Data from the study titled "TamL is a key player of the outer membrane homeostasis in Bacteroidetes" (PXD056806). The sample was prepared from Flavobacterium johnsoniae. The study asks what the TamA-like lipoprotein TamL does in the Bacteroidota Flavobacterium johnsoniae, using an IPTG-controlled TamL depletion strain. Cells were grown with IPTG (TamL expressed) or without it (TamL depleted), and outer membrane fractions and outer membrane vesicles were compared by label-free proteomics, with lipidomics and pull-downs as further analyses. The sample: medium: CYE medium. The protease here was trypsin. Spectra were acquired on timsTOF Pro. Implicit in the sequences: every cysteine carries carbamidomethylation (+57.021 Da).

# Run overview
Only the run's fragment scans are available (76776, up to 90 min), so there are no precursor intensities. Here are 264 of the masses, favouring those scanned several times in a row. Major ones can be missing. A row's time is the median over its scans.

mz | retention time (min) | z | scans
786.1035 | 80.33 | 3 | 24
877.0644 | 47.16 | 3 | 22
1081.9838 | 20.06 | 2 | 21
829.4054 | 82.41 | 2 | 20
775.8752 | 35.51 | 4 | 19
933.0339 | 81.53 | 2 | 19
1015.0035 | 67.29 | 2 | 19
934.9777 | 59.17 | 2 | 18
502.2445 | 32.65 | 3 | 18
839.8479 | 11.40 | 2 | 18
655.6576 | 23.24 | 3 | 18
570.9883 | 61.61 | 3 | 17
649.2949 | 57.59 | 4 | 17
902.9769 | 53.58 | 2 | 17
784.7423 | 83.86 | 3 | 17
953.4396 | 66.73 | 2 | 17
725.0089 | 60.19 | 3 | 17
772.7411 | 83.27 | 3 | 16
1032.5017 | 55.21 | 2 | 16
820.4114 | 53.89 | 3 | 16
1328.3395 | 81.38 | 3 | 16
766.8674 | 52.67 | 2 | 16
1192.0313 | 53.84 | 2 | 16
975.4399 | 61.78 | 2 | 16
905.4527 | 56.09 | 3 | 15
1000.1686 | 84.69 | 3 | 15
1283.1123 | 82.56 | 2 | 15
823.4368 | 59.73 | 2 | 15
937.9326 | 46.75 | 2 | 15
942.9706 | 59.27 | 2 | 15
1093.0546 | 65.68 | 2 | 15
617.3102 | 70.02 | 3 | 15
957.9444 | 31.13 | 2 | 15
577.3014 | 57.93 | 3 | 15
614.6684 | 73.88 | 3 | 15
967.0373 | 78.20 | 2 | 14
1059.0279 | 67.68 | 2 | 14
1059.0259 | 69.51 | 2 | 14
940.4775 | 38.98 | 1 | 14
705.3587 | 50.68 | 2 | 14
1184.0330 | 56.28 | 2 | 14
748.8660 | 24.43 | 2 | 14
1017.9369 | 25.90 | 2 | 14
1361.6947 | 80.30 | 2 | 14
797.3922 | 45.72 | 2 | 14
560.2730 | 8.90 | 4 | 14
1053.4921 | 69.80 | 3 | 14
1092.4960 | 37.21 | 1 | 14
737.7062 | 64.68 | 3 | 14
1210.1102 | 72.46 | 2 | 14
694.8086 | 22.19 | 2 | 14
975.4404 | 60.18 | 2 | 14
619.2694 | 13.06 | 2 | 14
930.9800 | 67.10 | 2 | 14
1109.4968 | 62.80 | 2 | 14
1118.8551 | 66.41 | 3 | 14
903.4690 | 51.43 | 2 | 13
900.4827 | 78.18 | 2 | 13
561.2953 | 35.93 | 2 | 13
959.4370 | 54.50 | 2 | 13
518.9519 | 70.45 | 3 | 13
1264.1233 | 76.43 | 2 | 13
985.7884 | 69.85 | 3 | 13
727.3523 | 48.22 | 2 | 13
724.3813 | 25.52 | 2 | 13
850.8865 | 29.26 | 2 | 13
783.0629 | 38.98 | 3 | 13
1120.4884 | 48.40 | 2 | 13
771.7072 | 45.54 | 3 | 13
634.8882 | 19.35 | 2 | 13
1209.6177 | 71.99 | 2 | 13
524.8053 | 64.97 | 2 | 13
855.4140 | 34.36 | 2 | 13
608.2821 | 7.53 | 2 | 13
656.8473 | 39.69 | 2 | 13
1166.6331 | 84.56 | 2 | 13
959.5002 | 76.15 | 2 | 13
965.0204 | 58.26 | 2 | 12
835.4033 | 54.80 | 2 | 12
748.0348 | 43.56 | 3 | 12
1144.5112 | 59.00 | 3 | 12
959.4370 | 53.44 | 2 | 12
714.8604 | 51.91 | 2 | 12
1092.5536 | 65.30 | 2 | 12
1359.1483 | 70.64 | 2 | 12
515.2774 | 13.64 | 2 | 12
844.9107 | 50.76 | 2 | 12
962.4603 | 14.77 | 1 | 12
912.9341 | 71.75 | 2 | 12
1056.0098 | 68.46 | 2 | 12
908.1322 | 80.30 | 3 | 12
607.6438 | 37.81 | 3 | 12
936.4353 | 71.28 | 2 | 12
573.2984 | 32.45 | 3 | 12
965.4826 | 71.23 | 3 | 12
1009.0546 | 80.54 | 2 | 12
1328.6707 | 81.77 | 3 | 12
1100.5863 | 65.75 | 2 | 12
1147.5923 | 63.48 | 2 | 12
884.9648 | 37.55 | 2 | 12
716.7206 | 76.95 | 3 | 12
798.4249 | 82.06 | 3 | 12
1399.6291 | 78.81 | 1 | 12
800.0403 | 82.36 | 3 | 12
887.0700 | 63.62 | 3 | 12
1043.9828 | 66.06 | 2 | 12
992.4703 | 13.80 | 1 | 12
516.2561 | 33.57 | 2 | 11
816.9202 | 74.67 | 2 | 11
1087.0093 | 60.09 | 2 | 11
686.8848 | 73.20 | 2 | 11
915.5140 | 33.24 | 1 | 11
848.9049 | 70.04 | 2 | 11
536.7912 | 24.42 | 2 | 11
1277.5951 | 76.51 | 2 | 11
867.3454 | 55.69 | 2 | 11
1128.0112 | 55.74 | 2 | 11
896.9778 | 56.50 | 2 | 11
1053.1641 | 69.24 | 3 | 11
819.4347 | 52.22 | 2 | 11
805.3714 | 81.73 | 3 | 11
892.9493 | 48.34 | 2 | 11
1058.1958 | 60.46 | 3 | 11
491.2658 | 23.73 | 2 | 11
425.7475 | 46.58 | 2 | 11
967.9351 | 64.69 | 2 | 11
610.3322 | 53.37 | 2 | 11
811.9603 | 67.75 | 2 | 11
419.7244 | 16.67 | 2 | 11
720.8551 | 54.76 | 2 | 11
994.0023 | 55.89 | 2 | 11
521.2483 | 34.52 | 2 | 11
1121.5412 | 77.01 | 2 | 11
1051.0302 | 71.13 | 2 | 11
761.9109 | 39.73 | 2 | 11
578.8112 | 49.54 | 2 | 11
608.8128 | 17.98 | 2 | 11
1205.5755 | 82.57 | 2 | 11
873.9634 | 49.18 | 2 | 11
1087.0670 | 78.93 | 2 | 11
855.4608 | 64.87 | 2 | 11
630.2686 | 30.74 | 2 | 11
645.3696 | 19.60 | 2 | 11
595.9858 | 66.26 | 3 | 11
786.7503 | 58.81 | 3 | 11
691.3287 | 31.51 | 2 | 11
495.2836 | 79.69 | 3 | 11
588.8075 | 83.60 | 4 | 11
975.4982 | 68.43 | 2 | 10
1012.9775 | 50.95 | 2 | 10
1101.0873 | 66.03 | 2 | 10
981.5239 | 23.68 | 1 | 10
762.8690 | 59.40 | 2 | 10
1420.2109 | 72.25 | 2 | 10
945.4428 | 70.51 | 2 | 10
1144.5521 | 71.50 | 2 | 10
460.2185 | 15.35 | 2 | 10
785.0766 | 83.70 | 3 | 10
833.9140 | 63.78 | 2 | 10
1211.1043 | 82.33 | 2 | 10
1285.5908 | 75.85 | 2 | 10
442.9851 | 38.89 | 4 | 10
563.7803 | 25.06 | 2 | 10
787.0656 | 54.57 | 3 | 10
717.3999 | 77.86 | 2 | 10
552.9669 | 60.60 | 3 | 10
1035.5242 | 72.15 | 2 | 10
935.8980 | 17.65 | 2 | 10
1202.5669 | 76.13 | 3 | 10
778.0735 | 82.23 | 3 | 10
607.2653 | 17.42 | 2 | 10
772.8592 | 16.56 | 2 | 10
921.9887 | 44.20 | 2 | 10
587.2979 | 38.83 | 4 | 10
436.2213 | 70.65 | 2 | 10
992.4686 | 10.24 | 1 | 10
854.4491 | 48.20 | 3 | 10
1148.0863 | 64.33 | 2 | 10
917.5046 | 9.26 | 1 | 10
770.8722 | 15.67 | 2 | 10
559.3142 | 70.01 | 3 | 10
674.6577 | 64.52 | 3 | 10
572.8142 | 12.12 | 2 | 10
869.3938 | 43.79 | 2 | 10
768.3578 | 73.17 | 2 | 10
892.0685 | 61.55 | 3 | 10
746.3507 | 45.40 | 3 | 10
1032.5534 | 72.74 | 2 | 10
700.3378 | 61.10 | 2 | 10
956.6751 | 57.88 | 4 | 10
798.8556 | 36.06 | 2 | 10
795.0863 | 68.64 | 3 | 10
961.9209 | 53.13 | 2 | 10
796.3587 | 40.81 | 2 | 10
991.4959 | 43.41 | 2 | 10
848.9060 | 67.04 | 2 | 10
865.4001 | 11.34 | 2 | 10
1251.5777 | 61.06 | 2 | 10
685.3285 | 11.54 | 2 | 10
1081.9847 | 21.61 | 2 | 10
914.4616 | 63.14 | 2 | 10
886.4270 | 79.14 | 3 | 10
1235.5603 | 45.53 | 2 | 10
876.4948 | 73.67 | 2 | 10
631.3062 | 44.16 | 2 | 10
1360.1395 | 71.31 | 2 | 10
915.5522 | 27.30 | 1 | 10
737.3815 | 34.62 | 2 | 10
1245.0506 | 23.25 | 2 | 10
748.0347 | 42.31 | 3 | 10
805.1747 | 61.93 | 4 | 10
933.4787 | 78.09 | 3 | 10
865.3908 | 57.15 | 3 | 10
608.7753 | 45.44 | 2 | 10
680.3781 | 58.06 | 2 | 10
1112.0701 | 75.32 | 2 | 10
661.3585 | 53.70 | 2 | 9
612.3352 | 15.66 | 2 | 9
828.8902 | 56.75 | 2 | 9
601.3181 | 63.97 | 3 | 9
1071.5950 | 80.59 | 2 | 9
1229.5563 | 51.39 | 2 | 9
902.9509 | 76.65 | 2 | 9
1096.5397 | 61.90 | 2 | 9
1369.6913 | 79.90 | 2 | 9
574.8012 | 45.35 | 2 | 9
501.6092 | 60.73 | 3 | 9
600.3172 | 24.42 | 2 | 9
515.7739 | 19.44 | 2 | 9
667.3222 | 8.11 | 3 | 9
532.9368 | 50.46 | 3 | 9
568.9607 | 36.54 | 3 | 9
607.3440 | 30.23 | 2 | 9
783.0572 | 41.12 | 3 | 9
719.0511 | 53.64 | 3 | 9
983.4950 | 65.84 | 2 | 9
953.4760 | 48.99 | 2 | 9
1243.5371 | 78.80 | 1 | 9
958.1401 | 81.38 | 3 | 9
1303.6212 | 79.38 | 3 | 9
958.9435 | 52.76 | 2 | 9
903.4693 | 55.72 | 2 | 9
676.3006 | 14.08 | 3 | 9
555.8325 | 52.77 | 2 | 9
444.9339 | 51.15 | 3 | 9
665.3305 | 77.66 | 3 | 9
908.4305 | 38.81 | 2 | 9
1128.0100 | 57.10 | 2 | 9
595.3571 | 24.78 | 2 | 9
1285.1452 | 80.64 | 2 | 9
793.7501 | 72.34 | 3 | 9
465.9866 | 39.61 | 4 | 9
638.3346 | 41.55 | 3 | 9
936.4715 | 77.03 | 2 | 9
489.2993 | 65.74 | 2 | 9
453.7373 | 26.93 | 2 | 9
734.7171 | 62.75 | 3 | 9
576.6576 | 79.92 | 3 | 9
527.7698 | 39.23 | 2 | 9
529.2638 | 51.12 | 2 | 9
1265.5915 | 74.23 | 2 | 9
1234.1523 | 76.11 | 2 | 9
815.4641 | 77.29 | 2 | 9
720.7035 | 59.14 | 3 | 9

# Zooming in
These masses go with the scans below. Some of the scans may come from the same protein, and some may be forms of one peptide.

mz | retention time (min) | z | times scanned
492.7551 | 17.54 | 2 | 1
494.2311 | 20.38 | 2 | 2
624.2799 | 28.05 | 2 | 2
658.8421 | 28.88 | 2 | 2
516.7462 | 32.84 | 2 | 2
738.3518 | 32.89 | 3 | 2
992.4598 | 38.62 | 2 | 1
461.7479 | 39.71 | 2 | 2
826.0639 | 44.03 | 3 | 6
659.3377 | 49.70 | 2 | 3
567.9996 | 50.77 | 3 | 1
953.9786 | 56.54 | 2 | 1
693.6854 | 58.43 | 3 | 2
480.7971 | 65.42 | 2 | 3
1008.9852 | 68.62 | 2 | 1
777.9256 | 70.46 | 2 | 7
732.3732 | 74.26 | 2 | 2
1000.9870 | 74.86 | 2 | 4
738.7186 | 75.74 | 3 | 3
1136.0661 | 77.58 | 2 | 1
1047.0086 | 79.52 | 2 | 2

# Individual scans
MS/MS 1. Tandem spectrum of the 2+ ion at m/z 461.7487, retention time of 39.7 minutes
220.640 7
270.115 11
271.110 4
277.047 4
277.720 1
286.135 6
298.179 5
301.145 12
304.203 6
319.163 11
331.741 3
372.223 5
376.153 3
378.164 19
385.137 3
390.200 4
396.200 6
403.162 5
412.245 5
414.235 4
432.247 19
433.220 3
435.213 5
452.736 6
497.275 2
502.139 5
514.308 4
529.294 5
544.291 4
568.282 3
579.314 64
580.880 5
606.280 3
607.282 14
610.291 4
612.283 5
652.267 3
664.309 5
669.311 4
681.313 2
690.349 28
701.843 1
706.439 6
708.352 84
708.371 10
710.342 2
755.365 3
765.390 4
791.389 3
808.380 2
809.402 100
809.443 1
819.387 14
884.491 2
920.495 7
What each peak is:
- 319.163: y_3
- 378.164: int TEF
- 390.200: int EFL
- 396.200: y_7-18(2+)
- 414.235: y_4-18
- 432.247: y_4
- 452.736: p-18(2+)
- 579.314: y_5
- 690.349: y_6-18
- 708.352: y_6
- 791.389: y_7-18
- 809.402: y_7
Putative peptide: ITEFLDGK - confident
Protein: acyl-CoA oxidase (Fjoh_3394, A5FEF7)

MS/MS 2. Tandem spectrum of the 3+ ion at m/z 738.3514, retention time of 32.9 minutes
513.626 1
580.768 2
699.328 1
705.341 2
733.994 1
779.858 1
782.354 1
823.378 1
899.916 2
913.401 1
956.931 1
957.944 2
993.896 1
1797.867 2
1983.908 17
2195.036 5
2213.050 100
What each peak is:
- 580.768: b_11(2+)
- 782.354: b_15(2+)
- 913.401: b_17(2+)
- 956.931: y_17(2+)
- 1797.867: y_16
- 1983.908: y_18
- 2213.050: p
Putative peptide: TKADSFTANSHTTSNFDIQK - fairly confident
Protein: acyl-CoA oxidase (Fjoh_3394, A5FEF7)

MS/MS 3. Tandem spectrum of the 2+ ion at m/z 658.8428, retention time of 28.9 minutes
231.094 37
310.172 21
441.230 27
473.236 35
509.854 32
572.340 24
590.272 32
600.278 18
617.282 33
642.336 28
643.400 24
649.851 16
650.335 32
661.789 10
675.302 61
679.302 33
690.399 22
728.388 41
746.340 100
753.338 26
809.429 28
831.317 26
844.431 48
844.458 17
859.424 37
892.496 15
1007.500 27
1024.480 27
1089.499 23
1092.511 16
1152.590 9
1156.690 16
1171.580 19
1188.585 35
What each peak is:
- 310.172: y_2
- 441.230: b_4-17
- 473.236: y_3
- 650.335: p-17(2+)
- 675.302: y_5
- 746.340: y_6
- 844.431: b_8
- 859.424: y_7
- 1007.500: b_9
- 1089.499: y_9
- 1188.585: y_10
Putative peptide: KVTELASDYYK - confident
Protein: Cytochrome c peroxidase (SAMN05444388_102589, A0A1M6WM85)

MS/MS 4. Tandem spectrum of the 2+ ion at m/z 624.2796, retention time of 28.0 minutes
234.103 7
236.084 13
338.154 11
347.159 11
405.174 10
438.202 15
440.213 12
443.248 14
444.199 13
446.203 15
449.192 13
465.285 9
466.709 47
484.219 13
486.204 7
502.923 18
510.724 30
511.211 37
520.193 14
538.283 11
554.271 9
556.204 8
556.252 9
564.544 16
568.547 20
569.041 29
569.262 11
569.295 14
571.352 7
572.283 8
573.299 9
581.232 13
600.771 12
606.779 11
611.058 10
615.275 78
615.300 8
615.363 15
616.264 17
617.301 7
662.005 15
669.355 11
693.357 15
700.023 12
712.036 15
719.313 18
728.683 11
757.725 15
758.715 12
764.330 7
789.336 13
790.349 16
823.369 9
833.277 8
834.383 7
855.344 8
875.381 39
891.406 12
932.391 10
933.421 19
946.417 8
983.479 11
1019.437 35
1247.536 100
What each peak is:
- 438.202: y_7(2+)
- 466.709: y_8(2+)
- 484.219: y_4
- 615.275: y_5
- 764.330: b_7
- 875.381: y_7
- 932.391: y_8
- 1019.437: y_9
Putative peptide: EVSGPYMHDGR - confident
Protein: Cytochrome c peroxidase (SAMN05444388_102589, A0A1M6WM85)

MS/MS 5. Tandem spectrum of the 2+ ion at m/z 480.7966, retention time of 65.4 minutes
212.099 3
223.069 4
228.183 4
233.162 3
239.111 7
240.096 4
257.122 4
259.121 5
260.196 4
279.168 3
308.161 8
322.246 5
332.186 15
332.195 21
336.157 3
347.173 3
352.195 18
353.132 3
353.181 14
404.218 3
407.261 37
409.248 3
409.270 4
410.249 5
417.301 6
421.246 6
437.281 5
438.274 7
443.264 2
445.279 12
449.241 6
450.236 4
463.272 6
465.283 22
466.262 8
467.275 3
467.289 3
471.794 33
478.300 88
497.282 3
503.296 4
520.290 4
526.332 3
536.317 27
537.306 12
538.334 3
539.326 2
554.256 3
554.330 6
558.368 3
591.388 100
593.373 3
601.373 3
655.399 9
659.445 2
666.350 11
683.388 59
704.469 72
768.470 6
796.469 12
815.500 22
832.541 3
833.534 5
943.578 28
What each peak is:
- 239.111: b_2-18
- 240.096: b_2-17
- 257.122: b_2
- 260.196: y_2
- 332.195: int IAF
- 352.195: b_3-18
- 353.181: b_3-17
- 407.261: y_3
- 445.279: int IIAF
- 465.283: b_4-18
- 466.262: b_4-17
- 471.794: p-18(2+)
- 478.300: y_4
- 526.332: a_5
- 536.317: b_5-18
- 537.306: b_5-17
- 554.330: b_5
- 591.388: y_5
- 683.388: b_6-18
- 704.469: y_6
- 796.469: b_7-18
- 815.500: y_7-17
- 832.541: y_7
Putative peptide: QQIIAFLK - confident
Protein: Cytochrome c peroxidase (SAMN05444388_102589, A0A1M6WM85)

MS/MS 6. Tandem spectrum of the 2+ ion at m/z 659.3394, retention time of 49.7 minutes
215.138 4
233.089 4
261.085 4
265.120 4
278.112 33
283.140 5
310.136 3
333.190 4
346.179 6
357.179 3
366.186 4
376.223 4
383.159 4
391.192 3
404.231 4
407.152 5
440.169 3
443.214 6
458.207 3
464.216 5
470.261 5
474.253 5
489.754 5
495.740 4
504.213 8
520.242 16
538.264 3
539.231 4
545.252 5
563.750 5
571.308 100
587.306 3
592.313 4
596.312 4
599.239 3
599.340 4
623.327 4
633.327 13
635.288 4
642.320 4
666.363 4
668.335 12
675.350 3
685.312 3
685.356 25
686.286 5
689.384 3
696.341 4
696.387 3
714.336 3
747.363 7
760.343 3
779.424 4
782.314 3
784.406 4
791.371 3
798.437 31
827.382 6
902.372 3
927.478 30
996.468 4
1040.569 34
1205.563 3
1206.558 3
What each peak is:
- 261.085: b_2-17
- 278.112: b_2
- 357.179: int NIE
- 391.192: b_3
- 470.261: int NIEL
- 474.253: y_4
- 520.242: b_4
- 571.308: y_5
- 633.327: b_5
- 668.335: y_6-17
- 685.356: y_6
- 747.363: b_6
- 798.437: y_7
- 827.382: b_7-17
- 927.478: y_8
- 1040.569: y_9
Putative peptide: YNIELNPPTEK - confident
Protein: Cytochrome c peroxidase (SAMN05444388_102589, A0A1M6WM85)

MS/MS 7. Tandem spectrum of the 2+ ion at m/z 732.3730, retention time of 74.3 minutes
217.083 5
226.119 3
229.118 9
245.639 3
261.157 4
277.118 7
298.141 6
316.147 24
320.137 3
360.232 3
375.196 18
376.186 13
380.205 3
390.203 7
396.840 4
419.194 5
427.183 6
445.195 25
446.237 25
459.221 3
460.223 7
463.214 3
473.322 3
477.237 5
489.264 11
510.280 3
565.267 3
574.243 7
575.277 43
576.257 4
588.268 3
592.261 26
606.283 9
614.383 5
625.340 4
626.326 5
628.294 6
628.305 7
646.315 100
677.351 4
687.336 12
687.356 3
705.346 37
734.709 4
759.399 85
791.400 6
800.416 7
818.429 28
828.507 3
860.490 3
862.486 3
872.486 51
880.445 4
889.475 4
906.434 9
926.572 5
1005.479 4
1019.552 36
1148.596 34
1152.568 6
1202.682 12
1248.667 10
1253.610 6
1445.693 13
What each peak is: no assignments
Putative peptide: no confident match

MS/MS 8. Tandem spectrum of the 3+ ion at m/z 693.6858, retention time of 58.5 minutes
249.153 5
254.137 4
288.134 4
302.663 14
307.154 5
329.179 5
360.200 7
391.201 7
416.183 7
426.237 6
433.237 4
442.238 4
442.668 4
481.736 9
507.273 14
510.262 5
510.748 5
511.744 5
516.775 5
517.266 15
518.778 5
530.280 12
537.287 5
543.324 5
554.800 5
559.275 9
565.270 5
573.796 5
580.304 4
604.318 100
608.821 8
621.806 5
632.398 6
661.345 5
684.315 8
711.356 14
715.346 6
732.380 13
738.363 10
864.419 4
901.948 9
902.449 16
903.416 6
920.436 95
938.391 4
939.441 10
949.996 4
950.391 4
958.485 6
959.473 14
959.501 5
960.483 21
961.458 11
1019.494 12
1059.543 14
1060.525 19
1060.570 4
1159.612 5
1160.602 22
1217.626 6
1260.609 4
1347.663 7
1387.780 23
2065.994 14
What each peak is:
- 732.380: b_6
- 960.483: b_8
- 1160.602: b_10
- 1347.663: y_11
Putative peptide: TIQEFINNLSWLSQEEK - doubtful
Protein: a variant or close relative of acyl-CoA oxidase (Fjoh_3394, A5FEF7), if the peptide is right

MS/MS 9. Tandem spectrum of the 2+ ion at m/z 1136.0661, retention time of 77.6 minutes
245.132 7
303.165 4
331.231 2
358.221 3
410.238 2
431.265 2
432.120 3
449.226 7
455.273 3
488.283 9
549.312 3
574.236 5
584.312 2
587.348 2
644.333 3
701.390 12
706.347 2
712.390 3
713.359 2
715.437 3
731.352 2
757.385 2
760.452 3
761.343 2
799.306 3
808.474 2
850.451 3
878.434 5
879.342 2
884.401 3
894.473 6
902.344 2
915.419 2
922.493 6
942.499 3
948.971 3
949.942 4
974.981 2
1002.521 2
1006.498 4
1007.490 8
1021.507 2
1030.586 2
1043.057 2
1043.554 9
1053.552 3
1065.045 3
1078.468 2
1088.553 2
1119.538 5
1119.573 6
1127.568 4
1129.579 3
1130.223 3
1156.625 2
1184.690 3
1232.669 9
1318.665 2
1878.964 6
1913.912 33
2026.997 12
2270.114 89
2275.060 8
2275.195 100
What each peak is:
- 245.132: b_2
- 358.221: b_3
- 455.273: b_4
- 584.312: b_5
- 713.359: b_6
- 915.419: b_8
- 922.493: y_9
- 1078.468: b_9
- 1127.568: p-17(2+)
- 1913.912: y_18
- 2026.997: y_19
Putative peptide: LMIPEEDSYGTLGGFIVNSTK - fairly confident
Protein: Hemolysin, contains CBS domains (SAMN05444388_101528, A0A1M5GR11)

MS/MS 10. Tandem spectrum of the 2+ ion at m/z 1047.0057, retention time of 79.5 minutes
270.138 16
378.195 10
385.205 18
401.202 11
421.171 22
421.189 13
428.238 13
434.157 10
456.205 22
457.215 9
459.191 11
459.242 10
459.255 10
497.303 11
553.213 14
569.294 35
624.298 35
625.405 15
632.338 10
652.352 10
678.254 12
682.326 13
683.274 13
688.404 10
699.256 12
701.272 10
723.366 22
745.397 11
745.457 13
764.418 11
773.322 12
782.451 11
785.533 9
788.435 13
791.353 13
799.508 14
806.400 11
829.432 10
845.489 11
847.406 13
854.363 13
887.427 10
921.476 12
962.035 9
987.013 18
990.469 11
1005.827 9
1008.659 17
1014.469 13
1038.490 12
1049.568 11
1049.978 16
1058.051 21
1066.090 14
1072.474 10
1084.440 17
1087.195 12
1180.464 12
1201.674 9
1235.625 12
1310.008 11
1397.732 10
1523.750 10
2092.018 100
What each peak is:
- 421.171: b_4
- 624.298: y_5
- 678.254: b_7-18
- 723.366: y_6
- 791.353: b_8-18
- 1038.490: p-17(2+)
- 1397.732: y_12
- 1523.750: y_14-18
Putative peptide: SFGEMGSLGIIN[Deamidated]YVYENAK - doubtful; or SFGEMGSLGIINYVYENAK via the M+1 peak - doubtful
Deamidation and a 13C precursor both add about 1 Da.
Protein: acyl-CoA oxidase (Fjoh_3394, A5FEF7), if the peptide is right

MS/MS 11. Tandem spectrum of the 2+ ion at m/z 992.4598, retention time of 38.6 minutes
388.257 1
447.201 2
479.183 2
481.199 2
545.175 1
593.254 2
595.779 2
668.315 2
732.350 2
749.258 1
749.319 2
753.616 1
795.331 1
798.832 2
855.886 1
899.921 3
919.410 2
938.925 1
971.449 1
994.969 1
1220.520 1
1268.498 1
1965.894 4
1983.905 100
What each peak is:
- 388.257: y_3
- 593.254: b_6
- 798.832: b_15(2+)
- 919.410: b_17(2+)
- 1220.520: b_12
- 1983.905: p
Putative peptide: ADSFTANSHTTSNFDIQK - tentative
Protein: acyl-CoA oxidase (Fjoh_3394, A5FEF7), if the peptide is right

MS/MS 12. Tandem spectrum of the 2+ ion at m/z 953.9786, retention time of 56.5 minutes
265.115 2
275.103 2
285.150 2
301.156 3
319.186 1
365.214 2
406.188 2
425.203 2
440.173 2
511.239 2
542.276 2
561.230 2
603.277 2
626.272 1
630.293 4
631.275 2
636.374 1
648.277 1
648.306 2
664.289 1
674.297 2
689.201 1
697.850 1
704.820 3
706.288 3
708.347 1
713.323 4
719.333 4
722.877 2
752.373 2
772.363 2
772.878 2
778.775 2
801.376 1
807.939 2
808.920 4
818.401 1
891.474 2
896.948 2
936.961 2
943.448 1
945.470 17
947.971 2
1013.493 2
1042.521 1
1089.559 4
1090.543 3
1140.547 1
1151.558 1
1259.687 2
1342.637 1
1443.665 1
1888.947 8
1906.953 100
What each peak is:
- 265.115: a_2
- 275.103: b_2-18
- 365.214: y_3
- 630.293: b_6-18
- 631.275: b_6-17
- 636.374: y_6
- 648.306: b_6
- 713.323: b_14-18(2+)
- 719.333: b_7
- 722.877: y_14(2+)
- 801.376: b_8-17
- 807.939: y_16(2+)
- 818.401: b_8
- 945.470: p-17(2+)
- 1089.559: y_10
- 1140.547: b_11
- 1342.637: b_13
- 1443.665: b_14
- 1906.953: p
Putative peptide: EYIGNAAVHGQMATVFAK - confident
Protein: acyl-CoA oxidase (Fjoh_3394, A5FEF7)

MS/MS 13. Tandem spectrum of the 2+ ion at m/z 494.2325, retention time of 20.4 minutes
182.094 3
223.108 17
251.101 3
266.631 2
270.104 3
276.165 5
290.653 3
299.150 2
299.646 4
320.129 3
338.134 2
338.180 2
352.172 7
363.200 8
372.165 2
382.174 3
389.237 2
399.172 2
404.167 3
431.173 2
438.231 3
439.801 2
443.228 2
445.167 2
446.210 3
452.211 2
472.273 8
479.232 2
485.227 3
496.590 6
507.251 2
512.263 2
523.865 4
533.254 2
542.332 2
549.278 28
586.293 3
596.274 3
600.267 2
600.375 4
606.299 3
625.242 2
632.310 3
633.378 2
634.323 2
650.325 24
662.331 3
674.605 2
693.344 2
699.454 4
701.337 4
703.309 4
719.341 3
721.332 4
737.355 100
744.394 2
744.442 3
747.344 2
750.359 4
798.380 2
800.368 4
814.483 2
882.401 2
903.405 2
What each peak is:
- 223.108: a_2
- 251.101: b_2
- 266.631: y_4-17(2+)
- 276.165: y_2
- 338.134: b_3
- 363.200: y_3
- 485.227: p-18(2+)
- 549.278: y_4
- 632.310: y_5-18
- 650.325: y_5
- 719.341: y_6-18
- 737.355: y_6
- 882.401: y_7-18
Putative peptide: SYSTWSTR - confident
Protein: acyl-CoA oxidase (Fjoh_3394, A5FEF7)

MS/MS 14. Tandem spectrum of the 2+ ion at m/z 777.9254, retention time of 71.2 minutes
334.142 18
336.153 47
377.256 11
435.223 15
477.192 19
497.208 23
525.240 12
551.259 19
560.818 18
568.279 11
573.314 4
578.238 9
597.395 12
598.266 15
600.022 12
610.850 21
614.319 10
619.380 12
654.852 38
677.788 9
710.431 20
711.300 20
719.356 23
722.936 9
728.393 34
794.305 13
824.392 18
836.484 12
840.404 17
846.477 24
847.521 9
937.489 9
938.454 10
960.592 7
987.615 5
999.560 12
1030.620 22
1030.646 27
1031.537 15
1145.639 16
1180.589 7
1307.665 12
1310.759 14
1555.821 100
What each peak is:
- 525.240: b_4
- 573.314: y_10(2+)
- 654.852: y_11(2+)
- 728.393: y_12(2+)
- 824.392: b_7
- 846.477: y_7
- 1030.620: y_9
- 1145.639: y_10
Putative peptide: VFYDAIDIIETKK - leaning
Protein: Small ribosomal subunit protein uS7 (rpsG, A5FMY4), if the peptide is right

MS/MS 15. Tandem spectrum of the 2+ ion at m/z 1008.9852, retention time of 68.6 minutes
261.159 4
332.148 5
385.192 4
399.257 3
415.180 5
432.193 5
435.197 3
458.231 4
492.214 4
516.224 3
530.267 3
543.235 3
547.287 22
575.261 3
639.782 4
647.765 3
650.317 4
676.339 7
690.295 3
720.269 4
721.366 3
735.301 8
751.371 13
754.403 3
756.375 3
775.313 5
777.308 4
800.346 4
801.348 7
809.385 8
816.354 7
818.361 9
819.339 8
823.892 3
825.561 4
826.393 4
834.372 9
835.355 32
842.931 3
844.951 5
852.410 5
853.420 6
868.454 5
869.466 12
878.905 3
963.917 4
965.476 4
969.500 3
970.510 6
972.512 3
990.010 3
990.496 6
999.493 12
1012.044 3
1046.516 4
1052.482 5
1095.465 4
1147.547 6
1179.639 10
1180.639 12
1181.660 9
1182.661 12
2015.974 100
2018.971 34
What each peak is:
- 261.159: b_2
- 530.267: b_5-17
- 547.287: b_5
- 650.317: y_5
- 676.339: b_6-18
- 751.371: y_6
- 809.385: b_7
- 826.393: y_15-18(2+)
- 852.410: y_7
- 878.905: y_16(2+)
- 1052.482: b_10
- 1147.547: b_11-18
Putative peptide: LFSQAFDDGAITTENM[Oxidation]LK - fairly confident
Protein: Cytochrome c peroxidase (SAMN05444388_102589, A0A1M6WM85)

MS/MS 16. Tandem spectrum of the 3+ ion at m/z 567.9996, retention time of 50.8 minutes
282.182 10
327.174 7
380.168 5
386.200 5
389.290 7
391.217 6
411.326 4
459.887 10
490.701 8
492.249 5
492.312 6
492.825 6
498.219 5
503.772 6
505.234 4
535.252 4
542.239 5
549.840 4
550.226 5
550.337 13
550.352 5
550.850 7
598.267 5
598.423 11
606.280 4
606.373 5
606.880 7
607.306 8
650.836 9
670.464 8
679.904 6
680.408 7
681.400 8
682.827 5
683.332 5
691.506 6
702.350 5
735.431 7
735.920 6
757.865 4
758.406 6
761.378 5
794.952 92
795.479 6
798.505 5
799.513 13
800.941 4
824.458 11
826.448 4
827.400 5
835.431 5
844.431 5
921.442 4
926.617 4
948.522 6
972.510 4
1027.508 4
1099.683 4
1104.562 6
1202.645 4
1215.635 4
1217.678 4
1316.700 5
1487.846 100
What each peak is:
- 282.182: int API
- 492.312: y_9(2+)
- 549.840: y_10(2+)
- 598.423: y_5
- 606.373: y_11(2+)
- 606.880: y_11(2+) 13C
- 679.904: y_12(2+)
- 680.408: y_12(2+) 13C
- 735.431: y_13-18(2+)
- 735.920: y_13-17(2+)
- 794.952: y_14(2+)
- 798.505: y_7
- 926.617: y_8
- 1104.562: b_10
- 1487.846: y_13
Putative peptide: ITEFLDGKEAPIIKK - confident
Protein: acyl-CoA oxidase (Fjoh_3394, A5FEF7)

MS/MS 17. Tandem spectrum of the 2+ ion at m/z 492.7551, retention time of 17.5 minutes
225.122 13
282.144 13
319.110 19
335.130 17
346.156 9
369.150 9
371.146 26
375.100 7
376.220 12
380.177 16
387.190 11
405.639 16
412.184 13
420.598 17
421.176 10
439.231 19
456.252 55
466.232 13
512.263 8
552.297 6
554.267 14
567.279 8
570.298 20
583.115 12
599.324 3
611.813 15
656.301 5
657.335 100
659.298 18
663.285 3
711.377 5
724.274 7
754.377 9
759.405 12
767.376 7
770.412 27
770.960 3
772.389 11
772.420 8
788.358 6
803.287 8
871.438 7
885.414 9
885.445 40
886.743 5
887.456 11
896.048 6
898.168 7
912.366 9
What each peak is:
- 282.144: int PPS
- 439.231: y_4-17
- 456.252: y_4
- 552.297: y_5-18
- 570.298: y_5
- 657.335: y_6
- 770.412: y_7
- 885.445: y_8
Putative peptide: VDISNPPSR - fairly confident
Protein: acyl-CoA oxidase (Fjoh_3394, A5FEF7)

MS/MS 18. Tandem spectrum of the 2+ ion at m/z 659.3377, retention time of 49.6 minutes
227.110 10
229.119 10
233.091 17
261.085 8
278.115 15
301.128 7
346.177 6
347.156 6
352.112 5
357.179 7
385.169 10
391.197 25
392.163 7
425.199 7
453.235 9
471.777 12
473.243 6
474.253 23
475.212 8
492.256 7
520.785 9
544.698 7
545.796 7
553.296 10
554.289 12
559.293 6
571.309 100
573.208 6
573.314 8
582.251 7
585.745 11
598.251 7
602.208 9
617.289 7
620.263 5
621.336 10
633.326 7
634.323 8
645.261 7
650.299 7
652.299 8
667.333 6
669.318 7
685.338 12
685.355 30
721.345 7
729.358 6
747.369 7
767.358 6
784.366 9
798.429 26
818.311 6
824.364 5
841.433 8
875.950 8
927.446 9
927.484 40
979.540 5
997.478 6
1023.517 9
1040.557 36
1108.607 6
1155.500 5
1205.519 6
The same precursor as scan 6 and at about the same time. Shared peaks include that scan's b_5, b_6, y_4, y_5, y_6, y_7, y_8 and y_9.
What each peak is:
- 261.085: b_2-17
- 278.115: b_2
- 357.179: int NIE
- 391.197: b_3
- 474.253: y_4
- 520.785: y_9(2+)
- 553.296: y_5-18
- 554.289: y_5-17
- 571.309: y_5
- 633.326: b_5
- 667.333: y_6-18
- 685.355: y_6
- 729.358: b_6-18
- 747.369: b_6
- 798.429: y_7
- 927.484: y_8
- 1023.517: y_9-17
- 1040.557: y_9
Putative peptide: YNIELNPPTEK - confident
Protein: Cytochrome c peroxidase (SAMN05444388_102589, A0A1M6WM85)

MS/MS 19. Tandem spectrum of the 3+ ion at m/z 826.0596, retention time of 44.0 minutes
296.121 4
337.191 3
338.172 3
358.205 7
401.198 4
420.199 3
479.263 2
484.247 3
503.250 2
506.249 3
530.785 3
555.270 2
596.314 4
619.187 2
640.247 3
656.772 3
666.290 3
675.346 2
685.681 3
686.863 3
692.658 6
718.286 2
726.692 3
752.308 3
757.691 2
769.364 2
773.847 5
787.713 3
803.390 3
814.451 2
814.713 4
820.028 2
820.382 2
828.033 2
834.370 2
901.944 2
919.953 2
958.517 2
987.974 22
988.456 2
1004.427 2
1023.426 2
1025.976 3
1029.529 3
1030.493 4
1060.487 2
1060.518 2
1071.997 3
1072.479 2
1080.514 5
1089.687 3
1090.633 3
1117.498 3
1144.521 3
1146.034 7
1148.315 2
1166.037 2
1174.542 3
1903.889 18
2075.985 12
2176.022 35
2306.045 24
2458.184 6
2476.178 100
What each peak is:
- 358.205: y_3
- 401.198: b_4
- 479.263: y_8(2+)
- 484.247: b_5-18
- 555.270: b_6-18
- 596.314: y_5
- 769.364: y_20(3+)
- 820.382: y_14(2+)
- 901.944: y_15(2+)
- 987.974: y_17(2+)
- 1080.514: y_19-17(2+)
- 1144.521: y_20-18(2+)
- 1903.889: y_16
- 2075.985: y_18
- 2306.045: y_20
- 2476.178: p
Putative peptide: GLETTATYNHSDQTFTIHTPNK - fairly confident
Protein: acyl-CoA oxidase (Fjoh_3394, A5FEF7)

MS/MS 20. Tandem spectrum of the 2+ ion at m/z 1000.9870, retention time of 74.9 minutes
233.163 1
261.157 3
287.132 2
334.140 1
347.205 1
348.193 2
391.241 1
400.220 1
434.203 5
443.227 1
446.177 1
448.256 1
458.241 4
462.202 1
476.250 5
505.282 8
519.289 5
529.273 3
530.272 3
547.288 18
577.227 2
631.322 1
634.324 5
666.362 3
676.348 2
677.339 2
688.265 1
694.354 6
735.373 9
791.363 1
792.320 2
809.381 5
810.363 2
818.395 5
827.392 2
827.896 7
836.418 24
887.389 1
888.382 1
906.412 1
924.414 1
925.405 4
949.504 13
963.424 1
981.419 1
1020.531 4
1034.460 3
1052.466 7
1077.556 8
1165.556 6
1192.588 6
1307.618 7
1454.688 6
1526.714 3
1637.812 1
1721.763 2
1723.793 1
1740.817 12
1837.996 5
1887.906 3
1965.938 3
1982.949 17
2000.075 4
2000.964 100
Compared with scan 15, the neutral mass is about 16.00 Da lighter. The peaks in common include that scan's b_2, b_5, b_7 and b_10. Shifted by that mass: that scan's y_5 to 634.324, y_6 to 735.373, y_7 to 836.418.
What each peak is:
- 233.163: a_2
- 261.157: b_2
- 334.140: int AFD
- 348.193: b_3
- 391.241: y_3
- 434.203: int FSQA
- 448.256: a_4
- 458.241: b_4-18
- 462.202: int QAFD
- 476.250: b_4
- 505.282: y_4
- 519.289: a_5
- 529.273: b_5-18
- 530.272: y_10-18(2+)
- 547.288: b_5
- 634.324: y_5
- 666.362: a_6
- 676.348: b_6-18
- 677.339: b_6-17
- 694.354: b_6
- 735.373: y_6
- 791.363: b_7-18
- 809.381: b_7
- 818.395: y_7-18
- 827.392: y_15(2+)
- 836.418: y_7
- 906.412: b_8-18
- 924.414: b_8
- 949.504: y_8
- 963.424: b_9-18
- 981.419: b_9
- 1020.531: y_9
- 1034.460: b_10-18
- 1052.466: b_10
- 1077.556: y_10
- 1165.556: b_11
- 1192.588: y_11
- 1307.618: y_12
- 1454.688: y_13
- 1723.793: b_16-18
- 1740.817: y_16
- 1887.906: y_17
- 2000.964: p
Putative peptide: LFSQAFDDGAITTENMLK - confident
Protein: Cytochrome c peroxidase (SAMN05444388_102589, A0A1M6WM85)

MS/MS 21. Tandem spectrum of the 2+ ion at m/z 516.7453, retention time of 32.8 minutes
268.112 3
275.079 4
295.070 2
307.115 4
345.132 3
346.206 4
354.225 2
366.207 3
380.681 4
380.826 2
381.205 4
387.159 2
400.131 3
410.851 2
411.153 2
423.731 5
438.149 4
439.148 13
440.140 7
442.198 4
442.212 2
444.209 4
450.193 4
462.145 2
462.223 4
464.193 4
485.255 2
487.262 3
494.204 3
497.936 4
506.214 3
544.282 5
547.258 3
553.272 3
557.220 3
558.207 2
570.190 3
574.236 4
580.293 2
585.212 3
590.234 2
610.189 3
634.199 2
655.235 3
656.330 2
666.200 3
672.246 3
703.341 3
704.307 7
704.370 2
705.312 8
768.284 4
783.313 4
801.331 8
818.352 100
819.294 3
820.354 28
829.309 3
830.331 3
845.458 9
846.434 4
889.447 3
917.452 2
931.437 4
What each peak is:
- 544.282: y_4
- 585.212: int NCYF
- 704.307: y_5
- 801.331: y_6-17
- 818.352: y_6
- 931.437: y_7
Putative peptide: TINCYFSK - confident
Protein: UBA/THIF-type NAD/FAD binding protein (Fjoh_2776, A5FG62)

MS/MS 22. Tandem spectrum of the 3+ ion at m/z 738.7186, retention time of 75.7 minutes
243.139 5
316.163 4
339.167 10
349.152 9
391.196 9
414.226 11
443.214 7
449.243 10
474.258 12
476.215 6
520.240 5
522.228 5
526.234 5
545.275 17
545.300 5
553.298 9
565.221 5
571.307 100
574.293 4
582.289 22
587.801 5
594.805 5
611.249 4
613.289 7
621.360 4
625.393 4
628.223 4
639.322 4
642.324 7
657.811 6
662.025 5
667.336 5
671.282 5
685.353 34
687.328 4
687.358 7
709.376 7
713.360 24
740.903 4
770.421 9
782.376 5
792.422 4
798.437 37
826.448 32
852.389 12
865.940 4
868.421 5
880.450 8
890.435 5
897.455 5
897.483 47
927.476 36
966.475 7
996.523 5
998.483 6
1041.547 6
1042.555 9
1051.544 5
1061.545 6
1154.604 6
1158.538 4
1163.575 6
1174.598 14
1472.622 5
Relative to scan 6, this peptide measures about 896.47 Da heavier. Shared peaks include scan 6's y_4, y_5, y_6, y_7 and y_8. Shifted by that mass: scan 6's b_2 to 1174.598 (b_11 here).
What each peak is:
- 316.163: int FPA
- 349.152: int SNF
- 391.196: int YNI
- 474.258: y_4
- 520.240: int YNIE
- 545.275: b_5
- 553.298: y_5-18
- 571.307: y_5
- 642.324: b_6
- 667.336: y_6-18
- 685.353: y_6
- 713.360: b_7
- 798.437: y_7
- 826.448: b_8
- 880.450: b_9-17
- 897.483: b_9
- 927.476: y_8
- 1154.604: y_10
- 1174.598: b_11
Putative peptide: VPSNFPALAYNIELNPPTEK - confident
Protein: Cytochrome c peroxidase (SAMN05444388_102589, A0A1M6WM85)

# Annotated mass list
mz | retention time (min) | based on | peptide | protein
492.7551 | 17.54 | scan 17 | VDISNPPSR | acyl-CoA oxidase (A5FEF7)
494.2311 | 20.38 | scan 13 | SYSTWSTR | acyl-CoA oxidase (A5FEF7)
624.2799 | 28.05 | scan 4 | EVSGPYMHDGR | Cytochrome c peroxidase (A0A1M6WM85)
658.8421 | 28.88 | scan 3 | KVTELASDYYK | Cytochrome c peroxidase (A0A1M6WM85)
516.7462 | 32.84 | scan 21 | TINCYFSK | UBA/THIF-type NAD/FAD binding protein (A5FG62)
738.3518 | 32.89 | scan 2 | TKADSFTANSHTTSNFDIQK | acyl-CoA oxidase (A5FEF7)
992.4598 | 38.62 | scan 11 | ADSFTANSHTTSNFDIQK (uncertain) | acyl-CoA oxidase (A5FEF7), if the peptide is right
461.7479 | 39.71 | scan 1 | ITEFLDGK | acyl-CoA oxidase (A5FEF7)
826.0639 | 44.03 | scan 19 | GLETTATYNHSDQTFTIHTPNK | acyl-CoA oxidase (A5FEF7)
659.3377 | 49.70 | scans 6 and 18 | YNIELNPPTEK | Cytochrome c peroxidase (A0A1M6WM85)
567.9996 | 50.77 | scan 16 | ITEFLDGKEAPIIKK | acyl-CoA oxidase (A5FEF7)
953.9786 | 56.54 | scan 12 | EYIGNAAVHGQMATVFAK | acyl-CoA oxidase (A5FEF7)
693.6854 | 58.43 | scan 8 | TIQEFINNLSWLSQEEK (only a guess) | a variant or close relative of acyl-CoA oxidase (A5FEF7), if the peptide is right
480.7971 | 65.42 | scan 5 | QQIIAFLK | Cytochrome c peroxidase (A0A1M6WM85)
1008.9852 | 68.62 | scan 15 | LFSQAFDDGAITTENM[Oxidation]LK | Cytochrome c peroxidase (A0A1M6WM85)
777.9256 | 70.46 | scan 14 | VFYDAIDIIETKK (uncertain) | rpsG, if the peptide is right
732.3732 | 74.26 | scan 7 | not assigned | -
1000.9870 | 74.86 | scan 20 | LFSQAFDDGAITTENMLK | Cytochrome c peroxidase (A0A1M6WM85)
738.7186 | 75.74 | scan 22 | VPSNFPALAYNIELNPPTEK | Cytochrome c peroxidase (A0A1M6WM85)
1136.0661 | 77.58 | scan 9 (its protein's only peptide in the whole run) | LMIPEEDSYGTLGGFIVNSTK | Hemolysin, contains CBS domains (A0A1M5GR11) (rests on one peptide)
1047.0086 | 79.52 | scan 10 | SFGEMGSLGIIN[Deamidated]YVYENAK (only a guess) | acyl-CoA oxidase (A5FEF7), if the peptide is right

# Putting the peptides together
- Scans 1, 2, 12, 13, 16, 17 and 19: 7 peptides of acyl-CoA oxidase (Fjoh_3394, A5FEF7). These scans cover residues 52-60, 124-158, 280-301, 306-323 and 506-513 of its 752 residues. Scans 8, 10 and 11 may belong here too.
- Scans 3, 4, 5, 6, 15, 18, 20 and 22: 6 peptides of Cytochrome c peroxidase (SAMN05444388_102589, A0A1M6WM85). These scans cover residues 35-54, 161-178, 253-263, 273-283 and 324-331 of its 347 residues.